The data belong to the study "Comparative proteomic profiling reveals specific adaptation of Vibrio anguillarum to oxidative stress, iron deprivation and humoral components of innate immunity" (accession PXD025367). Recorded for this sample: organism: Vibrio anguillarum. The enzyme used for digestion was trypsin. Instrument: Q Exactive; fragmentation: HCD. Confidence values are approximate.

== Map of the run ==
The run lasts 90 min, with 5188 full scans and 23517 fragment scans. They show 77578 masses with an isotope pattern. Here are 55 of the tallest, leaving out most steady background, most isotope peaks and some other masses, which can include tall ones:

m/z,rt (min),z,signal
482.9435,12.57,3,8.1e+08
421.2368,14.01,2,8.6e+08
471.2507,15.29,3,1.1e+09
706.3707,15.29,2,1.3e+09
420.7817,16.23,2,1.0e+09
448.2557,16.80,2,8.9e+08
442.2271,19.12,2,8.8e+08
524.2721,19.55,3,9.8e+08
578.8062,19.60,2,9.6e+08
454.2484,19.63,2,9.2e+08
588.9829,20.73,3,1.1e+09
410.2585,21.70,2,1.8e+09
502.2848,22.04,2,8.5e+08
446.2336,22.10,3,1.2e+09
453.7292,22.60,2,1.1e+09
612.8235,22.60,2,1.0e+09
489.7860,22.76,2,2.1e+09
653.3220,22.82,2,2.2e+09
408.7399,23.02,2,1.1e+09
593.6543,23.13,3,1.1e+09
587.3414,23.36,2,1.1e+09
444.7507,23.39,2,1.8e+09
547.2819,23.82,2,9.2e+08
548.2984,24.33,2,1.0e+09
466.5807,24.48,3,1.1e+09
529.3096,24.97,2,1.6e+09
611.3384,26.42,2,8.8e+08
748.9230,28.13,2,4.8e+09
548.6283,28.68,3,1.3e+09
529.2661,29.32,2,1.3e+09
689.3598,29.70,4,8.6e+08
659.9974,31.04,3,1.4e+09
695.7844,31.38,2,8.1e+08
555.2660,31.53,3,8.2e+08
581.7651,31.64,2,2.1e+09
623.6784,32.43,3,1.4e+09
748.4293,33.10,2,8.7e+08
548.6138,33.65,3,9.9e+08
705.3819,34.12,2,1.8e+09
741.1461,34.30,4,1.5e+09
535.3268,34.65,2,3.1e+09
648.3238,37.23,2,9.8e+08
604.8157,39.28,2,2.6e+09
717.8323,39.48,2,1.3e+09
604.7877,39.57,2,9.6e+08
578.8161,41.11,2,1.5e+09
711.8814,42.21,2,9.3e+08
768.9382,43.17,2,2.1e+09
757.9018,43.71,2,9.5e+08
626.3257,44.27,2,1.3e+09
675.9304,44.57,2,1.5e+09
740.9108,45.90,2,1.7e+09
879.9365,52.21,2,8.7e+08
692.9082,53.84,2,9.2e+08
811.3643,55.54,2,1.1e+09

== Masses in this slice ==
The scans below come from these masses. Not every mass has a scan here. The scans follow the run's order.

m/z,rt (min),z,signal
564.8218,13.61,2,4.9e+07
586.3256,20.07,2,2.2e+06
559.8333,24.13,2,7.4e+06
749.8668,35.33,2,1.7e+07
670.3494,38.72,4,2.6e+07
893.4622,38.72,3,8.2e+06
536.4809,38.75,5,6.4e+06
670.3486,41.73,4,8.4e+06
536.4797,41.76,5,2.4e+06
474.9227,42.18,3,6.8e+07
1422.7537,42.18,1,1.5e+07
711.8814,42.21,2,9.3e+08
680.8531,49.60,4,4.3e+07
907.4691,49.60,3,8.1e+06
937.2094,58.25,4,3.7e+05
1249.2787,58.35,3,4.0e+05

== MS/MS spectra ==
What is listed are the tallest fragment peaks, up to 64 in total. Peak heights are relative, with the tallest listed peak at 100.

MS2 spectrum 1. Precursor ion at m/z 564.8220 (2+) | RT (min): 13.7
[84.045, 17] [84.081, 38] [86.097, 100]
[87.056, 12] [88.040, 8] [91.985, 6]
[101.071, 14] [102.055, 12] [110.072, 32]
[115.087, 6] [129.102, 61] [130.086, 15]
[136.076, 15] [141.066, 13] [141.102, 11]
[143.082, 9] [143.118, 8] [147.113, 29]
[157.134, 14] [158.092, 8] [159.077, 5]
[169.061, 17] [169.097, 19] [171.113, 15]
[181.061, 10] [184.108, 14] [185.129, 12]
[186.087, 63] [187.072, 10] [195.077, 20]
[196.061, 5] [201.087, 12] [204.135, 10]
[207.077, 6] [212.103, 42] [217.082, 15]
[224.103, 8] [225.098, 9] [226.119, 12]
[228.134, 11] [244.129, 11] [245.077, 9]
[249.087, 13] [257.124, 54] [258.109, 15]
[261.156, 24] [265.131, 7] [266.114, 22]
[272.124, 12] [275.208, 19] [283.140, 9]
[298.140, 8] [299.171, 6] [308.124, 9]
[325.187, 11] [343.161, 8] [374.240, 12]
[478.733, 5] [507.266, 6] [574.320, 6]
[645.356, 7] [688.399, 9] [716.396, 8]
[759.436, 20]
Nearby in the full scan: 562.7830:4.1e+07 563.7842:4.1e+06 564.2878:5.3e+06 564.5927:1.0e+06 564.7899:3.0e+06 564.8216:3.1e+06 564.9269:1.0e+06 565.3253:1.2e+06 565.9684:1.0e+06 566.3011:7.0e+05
Assigned peaks: [(84.081, "immonium K-NH3"), (86.097, "immonium L/I"), (87.056, "immonium N"), (88.040, "immonium D"), (129.102, "y1-H2O"), (130.086, "y1-NH3"), (147.113, "y1"), (158.092, "a2"), (169.061, "b2-NH3"), (186.087, "b2"), (257.124, "b3"), (275.208, "y2"), (299.171, "internal-NAL"), (343.161, "internal-NLD"), (688.399, "y6"), (759.436, "y7")]
Best candidate: ANALAANLDKK (near certain)
Probably co-isolated: NPAEAAAEINK/2 at m/z 564.29, with b2 212.103, y2 261.156, b3 283.140, y3 374.240, y5 574.320, y6 645.356, y7 716.396

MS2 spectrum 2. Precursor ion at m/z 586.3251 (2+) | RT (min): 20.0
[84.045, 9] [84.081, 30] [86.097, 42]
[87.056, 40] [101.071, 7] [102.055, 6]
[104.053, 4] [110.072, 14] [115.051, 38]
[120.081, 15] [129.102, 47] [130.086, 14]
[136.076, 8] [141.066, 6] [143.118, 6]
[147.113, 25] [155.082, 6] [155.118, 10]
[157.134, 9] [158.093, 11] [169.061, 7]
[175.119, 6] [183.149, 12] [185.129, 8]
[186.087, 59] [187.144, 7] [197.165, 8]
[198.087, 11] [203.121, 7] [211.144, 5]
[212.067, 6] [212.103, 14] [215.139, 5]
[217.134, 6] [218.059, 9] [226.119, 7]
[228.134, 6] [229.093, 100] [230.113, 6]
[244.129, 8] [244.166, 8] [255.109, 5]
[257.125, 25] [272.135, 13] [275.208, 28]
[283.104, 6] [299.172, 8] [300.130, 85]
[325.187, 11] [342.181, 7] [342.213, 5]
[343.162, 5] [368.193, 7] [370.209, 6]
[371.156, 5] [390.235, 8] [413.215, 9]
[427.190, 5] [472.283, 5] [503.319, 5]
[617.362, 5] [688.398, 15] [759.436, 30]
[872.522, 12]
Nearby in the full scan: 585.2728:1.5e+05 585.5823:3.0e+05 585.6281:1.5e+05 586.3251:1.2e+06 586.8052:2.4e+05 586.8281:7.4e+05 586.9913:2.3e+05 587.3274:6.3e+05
Against scan 1, this peptide measures about 43.01 Da heavier. Recurring here: that scan's y1, y2, y6 and y7. Moved by the same mass: that scan's b2 to 229.093, b3 to 300.130.
Assigned peaks: [(84.081, "immonium K-NH3"), (86.097, "immonium L/I"), (87.056, "a1"), (115.051, "b1"), (129.102, "y1-H2O"), (130.086, "y1-NH3"), (147.113, "y1"), (157.134, "internal-AL-CO"), (158.093, "internal-NA-CO"), (185.129, "internal-AL"), (186.087, "internal-NA"), (212.067, "b2-NH3"), (228.134, "internal-NL"), (229.093, "b2"), (244.129, "internal-DK"), (257.125, "internal-AAN"), (272.135, "a3"), (275.208, "y2"), (283.104, "b3-NH3"), (299.172, "internal-NAL"), (300.130, "b3"), (343.162, "internal-NLD"), (370.209, "internal-NALA"), (390.235, "y3"), (413.215, "b4"), (472.283, "y9²⁺"), (503.319, "y4"), (617.362, "y5"), (688.398, "y6"), (759.436, "y7"), (872.522, "y8")]
Best candidate: [Carbamyl]-ANALAANLDKK (likely)

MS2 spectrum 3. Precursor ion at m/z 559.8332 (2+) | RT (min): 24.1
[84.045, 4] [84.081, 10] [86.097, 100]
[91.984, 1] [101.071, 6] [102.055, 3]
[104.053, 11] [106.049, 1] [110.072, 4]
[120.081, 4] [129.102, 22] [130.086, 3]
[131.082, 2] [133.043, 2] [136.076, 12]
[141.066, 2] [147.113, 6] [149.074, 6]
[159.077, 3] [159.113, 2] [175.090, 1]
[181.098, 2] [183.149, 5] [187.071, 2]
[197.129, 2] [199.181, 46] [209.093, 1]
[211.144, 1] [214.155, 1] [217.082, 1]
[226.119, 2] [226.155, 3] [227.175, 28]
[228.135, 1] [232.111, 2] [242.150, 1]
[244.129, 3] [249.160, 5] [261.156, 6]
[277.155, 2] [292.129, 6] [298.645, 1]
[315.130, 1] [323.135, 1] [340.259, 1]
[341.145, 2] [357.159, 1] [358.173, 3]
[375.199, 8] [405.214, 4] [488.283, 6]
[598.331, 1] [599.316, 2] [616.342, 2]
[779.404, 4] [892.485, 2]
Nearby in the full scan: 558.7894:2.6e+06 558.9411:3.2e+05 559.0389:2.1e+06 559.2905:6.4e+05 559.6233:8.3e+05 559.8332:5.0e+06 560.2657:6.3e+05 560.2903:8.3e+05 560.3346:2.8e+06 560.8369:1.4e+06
Assigned peaks: [(84.045, "immonium Q-NH3"), (84.081, "immonium K-NH3"), (86.097, "immonium L/I"), (101.071, "immonium Q"), (129.102, "y1-H2O"), (130.086, "y1-NH3"), (136.076, "immonium Y"), (147.113, "y1"), (199.181, "a2"), (214.155, "internal-QI-CO"), (227.175, "b2"), (228.135, "internal-IN"), (242.150, "internal-QI"), (244.129, "y2-NH3"), (249.160, "internal-IY-CO"), (261.156, "y2"), (277.155, "internal-IY"), (292.129, "internal-YQ"), (340.259, "b3"), (358.173, "y3-NH3"), (375.199, "y3"), (405.214, "internal-IYQ"), (488.283, "y4"), (599.316, "y5-NH3"), (616.342, "y5"), (779.404, "y6"), (892.485, "y7")]
Best candidate: LLIYQINNK (near certain)

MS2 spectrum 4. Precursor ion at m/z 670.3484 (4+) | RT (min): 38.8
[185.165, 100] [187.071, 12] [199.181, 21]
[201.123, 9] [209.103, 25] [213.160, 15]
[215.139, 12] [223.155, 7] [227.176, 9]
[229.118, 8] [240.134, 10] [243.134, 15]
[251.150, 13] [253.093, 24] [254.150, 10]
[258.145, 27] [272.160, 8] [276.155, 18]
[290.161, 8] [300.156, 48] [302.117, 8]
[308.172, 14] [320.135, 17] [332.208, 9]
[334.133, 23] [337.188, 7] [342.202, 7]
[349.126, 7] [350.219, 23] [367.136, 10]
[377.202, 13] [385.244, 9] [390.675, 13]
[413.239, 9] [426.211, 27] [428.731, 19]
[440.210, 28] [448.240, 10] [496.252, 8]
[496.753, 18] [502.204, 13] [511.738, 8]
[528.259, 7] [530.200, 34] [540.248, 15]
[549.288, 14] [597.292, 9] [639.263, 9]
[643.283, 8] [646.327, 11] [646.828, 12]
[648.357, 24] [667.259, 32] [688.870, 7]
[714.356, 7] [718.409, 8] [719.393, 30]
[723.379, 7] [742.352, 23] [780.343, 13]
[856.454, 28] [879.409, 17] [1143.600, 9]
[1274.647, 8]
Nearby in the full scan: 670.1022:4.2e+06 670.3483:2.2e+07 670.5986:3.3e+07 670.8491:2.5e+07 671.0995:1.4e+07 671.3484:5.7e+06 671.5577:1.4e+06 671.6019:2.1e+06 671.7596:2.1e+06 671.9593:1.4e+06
Assigned peaks: [(185.165, "a2"), (187.071, "internal-EG"), (199.181, "internal-II-CO"), (201.123, "internal-TV"), (209.103, "internal-HA"), (213.160, "b2"), (215.139, "internal-IE-CO"), (223.155, "internal-IH-CO"), (227.176, "internal-II"), (243.134, "internal-IE"), (251.150, "internal-IH"), (253.093, "internal-HD"), (254.150, "internal-AVT-H2O"), (258.145, "y2-H2O"), (272.160, "internal-AVT"), (276.155, "y2"), (300.156, "internal-IEG"), (308.172, "internal-VHA"), (332.208, "b3-H2O"), (350.219, "b3"), (367.136, "internal-HDN"), (377.202, "y3"), (413.239, "internal-IIEG"), (428.731, "y8²⁺"), (440.210, "b7²⁺"), (448.240, "y4"), (496.753, "b8²⁺"), (528.259, "internal-NYHI"), (530.200, "internal-HDNY"), (549.288, "y5"), (646.327, "b11²⁺"), (646.828, "b11²⁺ 13C"), (648.357, "y6"), (714.356, "a6"), (719.393, "y7"), (742.352, "b6"), (856.454, "y8"), (879.409, "b7"), (1143.600, "y11"), (1274.647, "y12")]
Best candidate: VIHDNYHIIEGLMSTVHAVTATQ[Deamidated]K (near certain)

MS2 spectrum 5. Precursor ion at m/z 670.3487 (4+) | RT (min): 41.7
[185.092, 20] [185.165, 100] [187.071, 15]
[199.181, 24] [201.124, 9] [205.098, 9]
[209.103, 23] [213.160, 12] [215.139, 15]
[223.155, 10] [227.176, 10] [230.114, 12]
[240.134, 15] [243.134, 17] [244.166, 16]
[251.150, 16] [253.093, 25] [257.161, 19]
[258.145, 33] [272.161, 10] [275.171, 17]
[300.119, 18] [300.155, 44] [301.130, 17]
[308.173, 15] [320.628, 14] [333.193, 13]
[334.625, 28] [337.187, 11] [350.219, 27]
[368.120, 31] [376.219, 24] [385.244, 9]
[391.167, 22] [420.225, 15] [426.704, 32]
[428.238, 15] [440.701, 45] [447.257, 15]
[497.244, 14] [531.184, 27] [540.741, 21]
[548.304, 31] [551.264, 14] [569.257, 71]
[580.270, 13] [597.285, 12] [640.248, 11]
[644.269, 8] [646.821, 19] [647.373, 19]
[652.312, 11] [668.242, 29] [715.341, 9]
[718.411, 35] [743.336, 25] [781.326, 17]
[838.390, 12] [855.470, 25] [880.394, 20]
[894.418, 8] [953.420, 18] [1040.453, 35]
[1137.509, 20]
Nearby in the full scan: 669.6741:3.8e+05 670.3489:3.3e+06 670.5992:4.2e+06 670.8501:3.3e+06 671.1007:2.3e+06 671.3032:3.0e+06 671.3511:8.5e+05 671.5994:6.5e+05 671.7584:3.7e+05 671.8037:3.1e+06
Assigned peaks: [(185.165, "a2"), (213.160, "b2"), (257.161, "y2-H2O"), (258.145, "y2-NH3"), (272.161, "internal-AVT"), (275.171, "y2"), (300.155, "internal-IEG"), (308.173, "internal-VHA"), (350.219, "b3"), (368.120, "internal-HDN[Deamidated]"), (376.219, "y3"), (428.238, "y8²⁺"), (440.701, "b7²⁺"), (447.257, "y4"), (497.244, "b8²⁺"), (531.184, "internal-HDN[Deamidated]Y"), (548.304, "y5"), (580.270, "b5"), (646.821, "b11²⁺"), (647.373, "y6"), (715.341, "a6"), (718.411, "y7"), (743.336, "b6"), (855.470, "y8"), (880.394, "b7")]
Best candidate: VIHDN[Deamidated]YHIIEGLMSTVHAVTATQK (very likely)

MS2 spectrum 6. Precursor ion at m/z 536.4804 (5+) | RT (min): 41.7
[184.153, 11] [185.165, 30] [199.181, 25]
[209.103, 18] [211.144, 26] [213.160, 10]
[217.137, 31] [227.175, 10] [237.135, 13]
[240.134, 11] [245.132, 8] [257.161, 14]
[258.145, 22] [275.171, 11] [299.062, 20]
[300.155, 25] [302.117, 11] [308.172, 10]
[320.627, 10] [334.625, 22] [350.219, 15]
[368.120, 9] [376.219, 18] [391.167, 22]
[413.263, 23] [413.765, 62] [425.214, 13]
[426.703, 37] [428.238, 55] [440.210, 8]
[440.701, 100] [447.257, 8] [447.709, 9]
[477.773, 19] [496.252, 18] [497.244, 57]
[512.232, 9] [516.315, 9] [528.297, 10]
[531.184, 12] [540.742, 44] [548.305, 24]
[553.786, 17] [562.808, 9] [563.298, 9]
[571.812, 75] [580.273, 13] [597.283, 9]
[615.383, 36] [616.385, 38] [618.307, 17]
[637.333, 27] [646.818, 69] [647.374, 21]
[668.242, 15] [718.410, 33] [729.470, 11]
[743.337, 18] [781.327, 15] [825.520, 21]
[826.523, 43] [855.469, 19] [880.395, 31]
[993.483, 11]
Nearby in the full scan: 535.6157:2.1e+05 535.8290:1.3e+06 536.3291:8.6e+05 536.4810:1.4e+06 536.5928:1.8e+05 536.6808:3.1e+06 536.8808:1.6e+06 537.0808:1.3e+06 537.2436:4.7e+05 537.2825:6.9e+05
Same neutral mass as scan 5, at another charge and at about the same time. Shared peaks include that scan's y2, y3, y4, y5, y6, y7, y8 and y8²⁺.
Assigned peaks: [(185.165, "a2"), (199.181, "internal-II-CO"), (209.103, "internal-HA"), (213.160, "b2"), (217.137, "internal-LM-CO"), (227.175, "internal-II"), (237.135, "internal-VH"), (245.132, "internal-LM"), (257.161, "y2-H2O"), (258.145, "y2-NH3"), (275.171, "y2"), (300.155, "internal-IEG"), (308.172, "internal-VHA"), (350.219, "b3"), (368.120, "internal-HDN[Deamidated]"), (376.219, "y3"), (425.214, "internal-STVH"), (428.238, "y8²⁺"), (440.701, "b7²⁺"), (447.257, "y4"), (477.773, "y9²⁺"), (497.244, "b8²⁺"), (528.297, "y10²⁺"), (531.184, "internal-HDN[Deamidated]Y"), (548.305, "y5"), (553.786, "b9²⁺"), (562.808, "y11-H2O²⁺"), (563.298, "y11-NH3²⁺"), (571.812, "y11²⁺"), (580.273, "b5"), (618.307, "b10²⁺"), (637.333, "y12²⁺"), (646.818, "b11²⁺"), (647.374, "y6"), (718.410, "y7"), (743.337, "b6"), (855.469, "y8"), (880.395, "b7"), (993.483, "b8")]
Best candidate: VIHDN[Deamidated]YHIIEGLMSTVHAVTATQK (near certain)

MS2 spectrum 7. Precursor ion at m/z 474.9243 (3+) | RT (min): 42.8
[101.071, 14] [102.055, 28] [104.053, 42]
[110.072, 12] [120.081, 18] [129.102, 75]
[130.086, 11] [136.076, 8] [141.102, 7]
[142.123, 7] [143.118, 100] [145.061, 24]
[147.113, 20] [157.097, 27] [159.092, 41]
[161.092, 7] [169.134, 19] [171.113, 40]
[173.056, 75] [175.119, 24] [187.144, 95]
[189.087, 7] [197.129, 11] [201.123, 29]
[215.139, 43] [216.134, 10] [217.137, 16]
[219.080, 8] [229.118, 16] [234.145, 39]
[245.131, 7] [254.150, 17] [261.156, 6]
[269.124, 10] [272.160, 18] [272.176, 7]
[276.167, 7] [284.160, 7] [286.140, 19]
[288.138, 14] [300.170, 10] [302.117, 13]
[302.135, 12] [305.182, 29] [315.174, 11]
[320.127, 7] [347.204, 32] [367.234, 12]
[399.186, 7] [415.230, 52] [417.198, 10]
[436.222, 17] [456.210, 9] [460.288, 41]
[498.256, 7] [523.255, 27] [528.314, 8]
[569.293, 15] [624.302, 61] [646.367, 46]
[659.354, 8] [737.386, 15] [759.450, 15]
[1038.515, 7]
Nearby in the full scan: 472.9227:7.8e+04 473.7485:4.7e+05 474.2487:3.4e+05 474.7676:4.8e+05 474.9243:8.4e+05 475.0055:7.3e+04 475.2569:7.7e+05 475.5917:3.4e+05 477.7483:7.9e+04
Assigned peaks: [(104.053, "immonium M"), (129.102, "y1-H2O"), (130.086, "y1-NH3"), (143.118, "a2"), (147.113, "y1"), (171.113, "b2"), (216.134, "y2-H2O"), (234.145, "y2"), (254.150, "b3-H2O"), (272.160, "b3"), (302.117, "internal-TSM-H2O"), (302.135, "internal-SDV"), (305.182, "y3"), (320.127, "internal-TSM"), (367.234, "b4-H2O"), (417.198, "internal-TISD"), (436.222, "y4"), (523.255, "y5"), (569.293, "b6-H2O"), (624.302, "y6"), (737.386, "y7"), (1038.515, "y10")]
Best candidate: AVTISDVITSMASK (near certain)

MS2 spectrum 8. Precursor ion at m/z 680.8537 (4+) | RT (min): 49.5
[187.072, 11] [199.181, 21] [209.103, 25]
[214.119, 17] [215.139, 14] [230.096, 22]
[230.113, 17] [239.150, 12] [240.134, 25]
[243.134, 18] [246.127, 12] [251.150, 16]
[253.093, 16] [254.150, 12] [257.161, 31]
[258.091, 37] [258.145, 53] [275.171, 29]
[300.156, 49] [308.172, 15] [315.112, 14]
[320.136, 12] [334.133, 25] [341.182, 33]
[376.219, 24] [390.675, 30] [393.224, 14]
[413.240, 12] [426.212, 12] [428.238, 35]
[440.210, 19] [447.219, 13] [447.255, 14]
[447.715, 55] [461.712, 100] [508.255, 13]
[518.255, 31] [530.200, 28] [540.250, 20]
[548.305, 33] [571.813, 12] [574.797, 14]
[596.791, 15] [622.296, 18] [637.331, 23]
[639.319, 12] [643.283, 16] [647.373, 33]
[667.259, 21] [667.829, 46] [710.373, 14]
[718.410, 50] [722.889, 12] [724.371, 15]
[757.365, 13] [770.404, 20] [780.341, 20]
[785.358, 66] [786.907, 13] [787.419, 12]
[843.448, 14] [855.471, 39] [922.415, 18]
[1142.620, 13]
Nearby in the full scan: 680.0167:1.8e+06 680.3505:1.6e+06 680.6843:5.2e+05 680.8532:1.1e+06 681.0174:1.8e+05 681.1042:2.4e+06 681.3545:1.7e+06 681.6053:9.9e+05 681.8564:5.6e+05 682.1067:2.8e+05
Compared with scan 5, the neutral mass is about 42.02 Da heavier. Shared peaks include that scan's y2, y3, y4, y5, y6, y7, y8 and y8²⁺. Moved by the same mass, divided by the ion's charge: scan 5's b5 to 622.296, b6 to 785.358, b7 to 922.415, b7²⁺ to 461.712, b8²⁺ to 518.255.
Assigned peaks: [(187.072, "internal-EG"), (209.103, "internal-HA"), (215.139, "internal-IE-CO"), (230.113, "internal-TQ"), (243.134, "internal-IE"), (251.150, "internal-IH"), (253.093, "internal-HD"), (257.161, "y2-H2O"), (258.145, "y2-NH3"), (275.171, "y2"), (300.156, "internal-IEG"), (308.172, "internal-VHA"), (376.219, "y3"), (393.224, "b3"), (413.240, "internal-IIEG"), (428.238, "y8²⁺"), (447.255, "y4"), (461.712, "b7²⁺"), (508.255, "b4"), (518.255, "b8²⁺"), (530.200, "internal-HDNY"), (548.305, "y5"), (571.813, "y11²⁺"), (574.797, "b9²⁺"), (622.296, "b5"), (637.331, "y12²⁺"), (639.319, "b10²⁺"), (647.373, "y6"), (667.829, "b11²⁺"), (718.410, "y7"), (724.371, "b12²⁺"), (757.365, "a6"), (785.358, "b6"), (786.907, "y15²⁺"), (843.448, "y16²⁺"), (855.471, "y8"), (922.415, "b7"), (1142.620, "y11")]
Best candidate: [Carbamyl]-VIHDNYHIIEGLMSTVHAVTATQK (very likely)

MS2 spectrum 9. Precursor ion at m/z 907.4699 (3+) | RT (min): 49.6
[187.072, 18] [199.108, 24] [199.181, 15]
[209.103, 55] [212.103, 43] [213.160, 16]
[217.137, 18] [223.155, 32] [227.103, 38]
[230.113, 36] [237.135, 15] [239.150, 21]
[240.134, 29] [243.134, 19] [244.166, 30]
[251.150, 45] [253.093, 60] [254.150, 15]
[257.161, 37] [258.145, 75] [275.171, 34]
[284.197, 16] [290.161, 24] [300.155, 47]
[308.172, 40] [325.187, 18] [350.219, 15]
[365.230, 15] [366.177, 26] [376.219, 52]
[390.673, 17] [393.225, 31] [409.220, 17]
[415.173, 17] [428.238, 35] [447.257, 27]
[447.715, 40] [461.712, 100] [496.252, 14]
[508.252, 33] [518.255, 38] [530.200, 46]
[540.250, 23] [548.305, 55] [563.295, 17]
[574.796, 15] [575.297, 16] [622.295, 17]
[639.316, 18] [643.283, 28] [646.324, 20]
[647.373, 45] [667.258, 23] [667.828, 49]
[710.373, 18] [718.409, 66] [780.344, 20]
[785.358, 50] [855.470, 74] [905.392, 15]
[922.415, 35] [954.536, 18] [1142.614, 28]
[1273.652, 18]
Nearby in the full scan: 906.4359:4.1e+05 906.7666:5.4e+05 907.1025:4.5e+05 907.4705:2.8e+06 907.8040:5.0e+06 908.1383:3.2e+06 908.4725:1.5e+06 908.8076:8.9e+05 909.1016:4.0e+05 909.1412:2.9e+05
Same neutral mass as scan 8, at another charge and at about the same time. The peaks in common include scan 8's y3, y4, y5, y6, y7, y8, y8²⁺ and y11.
Assigned peaks: [(187.072, "internal-EG"), (209.103, "internal-HA"), (212.103, "internal-TQ-H2O"), (223.155, "internal-IH-CO"), (230.113, "internal-TQ"), (237.135, "internal-VH"), (243.134, "internal-IE"), (251.150, "internal-IH"), (253.093, "internal-HD"), (257.161, "y2-H2O"), (258.145, "y2-NH3"), (275.171, "y2"), (300.155, "internal-IEG"), (308.172, "internal-VHA"), (365.230, "a3"), (366.177, "internal-IHD"), (376.219, "y3"), (393.225, "b3"), (409.220, "internal-TVHA"), (415.173, "internal-NYH"), (428.238, "y8²⁺"), (447.257, "y4"), (461.712, "b7²⁺"), (508.252, "b4"), (518.255, "b8²⁺"), (530.200, "internal-HDNY"), (548.305, "y5"), (563.295, "y11-NH3²⁺"), (574.796, "b9²⁺"), (575.297, "b9²⁺ 13C"), (622.295, "b5"), (639.316, "b10²⁺"), (647.373, "y6"), (667.828, "b11²⁺"), (718.409, "y7"), (785.358, "b6"), (855.470, "y8"), (905.392, "b7-NH3"), (922.415, "b7"), (954.536, "y9"), (1142.614, "y11"), (1273.652, "y12")]
Best candidate: [Carbamyl]-VIHDNYHIIEGLMSTVHAVTATQK (very likely)

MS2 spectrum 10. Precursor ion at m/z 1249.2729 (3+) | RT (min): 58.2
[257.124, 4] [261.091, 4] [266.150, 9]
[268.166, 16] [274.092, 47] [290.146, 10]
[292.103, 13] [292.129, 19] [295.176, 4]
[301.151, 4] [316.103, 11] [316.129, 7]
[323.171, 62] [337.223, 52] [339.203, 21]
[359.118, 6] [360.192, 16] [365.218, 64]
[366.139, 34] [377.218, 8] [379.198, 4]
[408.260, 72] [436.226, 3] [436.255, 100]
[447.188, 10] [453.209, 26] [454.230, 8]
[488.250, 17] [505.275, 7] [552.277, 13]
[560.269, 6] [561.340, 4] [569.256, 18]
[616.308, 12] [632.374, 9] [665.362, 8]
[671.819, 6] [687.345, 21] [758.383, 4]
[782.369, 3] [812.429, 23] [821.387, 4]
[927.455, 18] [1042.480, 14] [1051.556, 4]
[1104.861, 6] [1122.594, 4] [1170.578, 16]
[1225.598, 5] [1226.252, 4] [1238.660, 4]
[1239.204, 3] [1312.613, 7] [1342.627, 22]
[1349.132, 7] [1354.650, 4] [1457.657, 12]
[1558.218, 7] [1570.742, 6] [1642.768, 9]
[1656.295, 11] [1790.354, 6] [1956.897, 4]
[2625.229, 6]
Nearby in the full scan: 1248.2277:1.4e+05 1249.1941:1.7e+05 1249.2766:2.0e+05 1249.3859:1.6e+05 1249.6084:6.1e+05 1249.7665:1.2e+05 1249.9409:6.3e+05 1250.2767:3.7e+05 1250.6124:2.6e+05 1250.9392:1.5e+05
Assigned peaks: [(266.150, "b3"), (268.166, "internal-PGI"), (290.146, "y2"), (295.176, "a4"), (301.151, "internal-GDK"), (323.171, "b4"), (339.203, "internal-PLQ"), (359.118, "internal-QDD"), (360.192, "internal-PVY"), (365.218, "internal-PPGI"), (408.260, "a5"), (436.255, "b5"), (453.209, "y3"), (454.230, "internal-PLQD"), (488.250, "internal-PVYQ"), (552.277, "y4"), (561.340, "internal-PPGIPV"), (569.256, "internal-PLQDD"), (616.308, "internal-PVYQQ"), (632.374, "b7"), (665.362, "y5"), (671.819, "y11²⁺"), (687.345, "internal-PVYQQA"), (812.429, "y6"), (821.387, "y14²⁺"), (927.455, "y7"), (1042.480, "y8"), (1051.556, "b10"), (1122.594, "b11"), (1170.578, "y9"), (1225.598, "y32³⁺"), (1312.613, "y22²⁺"), (1342.627, "y11"), (1457.657, "y12"), (1570.742, "y13"), (1956.897, "y16")]
Best candidate: APPGIPVYQQAPLQDDVWEALDGDKDDFLVYDR (near certain)

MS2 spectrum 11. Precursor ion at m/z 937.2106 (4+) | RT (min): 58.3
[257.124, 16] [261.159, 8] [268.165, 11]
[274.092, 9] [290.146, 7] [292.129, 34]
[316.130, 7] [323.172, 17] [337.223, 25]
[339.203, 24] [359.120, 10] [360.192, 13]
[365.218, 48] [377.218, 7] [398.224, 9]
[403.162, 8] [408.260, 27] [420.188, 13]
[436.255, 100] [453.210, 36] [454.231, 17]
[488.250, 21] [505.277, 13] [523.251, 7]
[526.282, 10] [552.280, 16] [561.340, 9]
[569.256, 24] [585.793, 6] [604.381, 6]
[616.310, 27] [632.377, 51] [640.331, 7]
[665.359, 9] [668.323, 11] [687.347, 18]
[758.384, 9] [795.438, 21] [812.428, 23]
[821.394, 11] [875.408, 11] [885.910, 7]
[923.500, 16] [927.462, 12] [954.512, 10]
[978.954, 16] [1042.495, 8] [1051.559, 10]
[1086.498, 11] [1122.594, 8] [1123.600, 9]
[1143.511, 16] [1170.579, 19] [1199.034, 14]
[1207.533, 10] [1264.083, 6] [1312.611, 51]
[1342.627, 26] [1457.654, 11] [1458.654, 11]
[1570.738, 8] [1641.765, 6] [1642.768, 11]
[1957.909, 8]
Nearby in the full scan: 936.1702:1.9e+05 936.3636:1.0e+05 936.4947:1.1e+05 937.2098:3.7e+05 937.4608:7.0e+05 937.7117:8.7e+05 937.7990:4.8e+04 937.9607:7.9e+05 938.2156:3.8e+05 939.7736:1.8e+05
The same neutral mass as scan 10, in a different charge state and at about the same time. The peaks in common include that scan's y7, y8, y9, y11, y12, y13, y14²⁺ and y22²⁺.
Assigned peaks: [(257.124, "internal-QQ"), (261.159, "internal-FL"), (268.165, "internal-PGI"), (290.146, "y2"), (292.129, "internal-YQ"), (316.130, "internal-WE"), (323.172, "b4"), (339.203, "internal-PLQ"), (359.120, "internal-QDD"), (360.192, "internal-PVY"), (365.218, "internal-PPGI"), (408.260, "a5"), (420.188, "internal-YQQ"), (436.255, "b5"), (453.210, "y3"), (454.231, "internal-PLQD"), (488.250, "internal-PVYQ"), (552.280, "y4"), (561.340, "internal-PPGIPV"), (569.256, "internal-PLQDD"), (585.793, "y9²⁺"), (604.381, "a7"), (616.310, "internal-PVYQQ"), (632.377, "b7"), (665.359, "y5"), (668.323, "internal-PLQDDV"), (687.347, "internal-PVYQQA"), (795.438, "b8"), (812.428, "y6"), (821.394, "y14²⁺"), (875.408, "y22³⁺"), (885.910, "y15²⁺"), (923.500, "b9"), (927.462, "y7"), (978.954, "y16²⁺"), (1042.495, "y8"), (1051.559, "b10"), (1122.594, "b11"), (1123.600, "b11 13C"), (1143.511, "y19²⁺"), (1170.579, "y9"), (1199.034, "y20-NH3²⁺"), (1207.533, "y20²⁺"), (1264.083, "y21²⁺"), (1312.611, "y22²⁺"), (1342.627, "y11"), (1457.654, "y12"), (1458.654, "y12 13C"), (1570.738, "y13"), (1641.765, "y14"), (1642.768, "y14 13C")]
Best candidate: APPGIPVYQQAPLQDDVWEALDGDKDDFLVYDR (near certain)

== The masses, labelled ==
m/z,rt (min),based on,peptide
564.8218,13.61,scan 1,ANALAANLDKK
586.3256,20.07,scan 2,[Carbamyl]-ANALAANLDKK (uncertain)
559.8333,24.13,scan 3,LLIYQINNK
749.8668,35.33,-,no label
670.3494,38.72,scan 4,VIHDNYHIIEGLMSTVHAVTATQ[Deamidated]K
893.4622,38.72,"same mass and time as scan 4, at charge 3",VIHDNYHIIEGLMSTVHAVTATQ[Deamidated]K
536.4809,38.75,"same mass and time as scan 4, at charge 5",VIHDNYHIIEGLMSTVHAVTATQ[Deamidated]K
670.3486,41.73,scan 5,VIHDN[Deamidated]YHIIEGLMSTVHAVTATQK
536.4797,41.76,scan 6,VIHDN[Deamidated]YHIIEGLMSTVHAVTATQK
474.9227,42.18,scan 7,AVTISDVITSMASK
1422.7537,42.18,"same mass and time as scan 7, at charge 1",AVTISDVITSMASK
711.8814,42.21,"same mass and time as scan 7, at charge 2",AVTISDVITSMASK
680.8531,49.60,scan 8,[Carbamyl]-VIHDNYHIIEGLMSTVHAVTATQK
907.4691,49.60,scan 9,[Carbamyl]-VIHDNYHIIEGLMSTVHAVTATQK
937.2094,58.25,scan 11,APPGIPVYQQAPLQDDVWEALDGDKDDFLVYDR
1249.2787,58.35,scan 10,APPGIPVYQQAPLQDDVWEALDGDKDDFLVYDR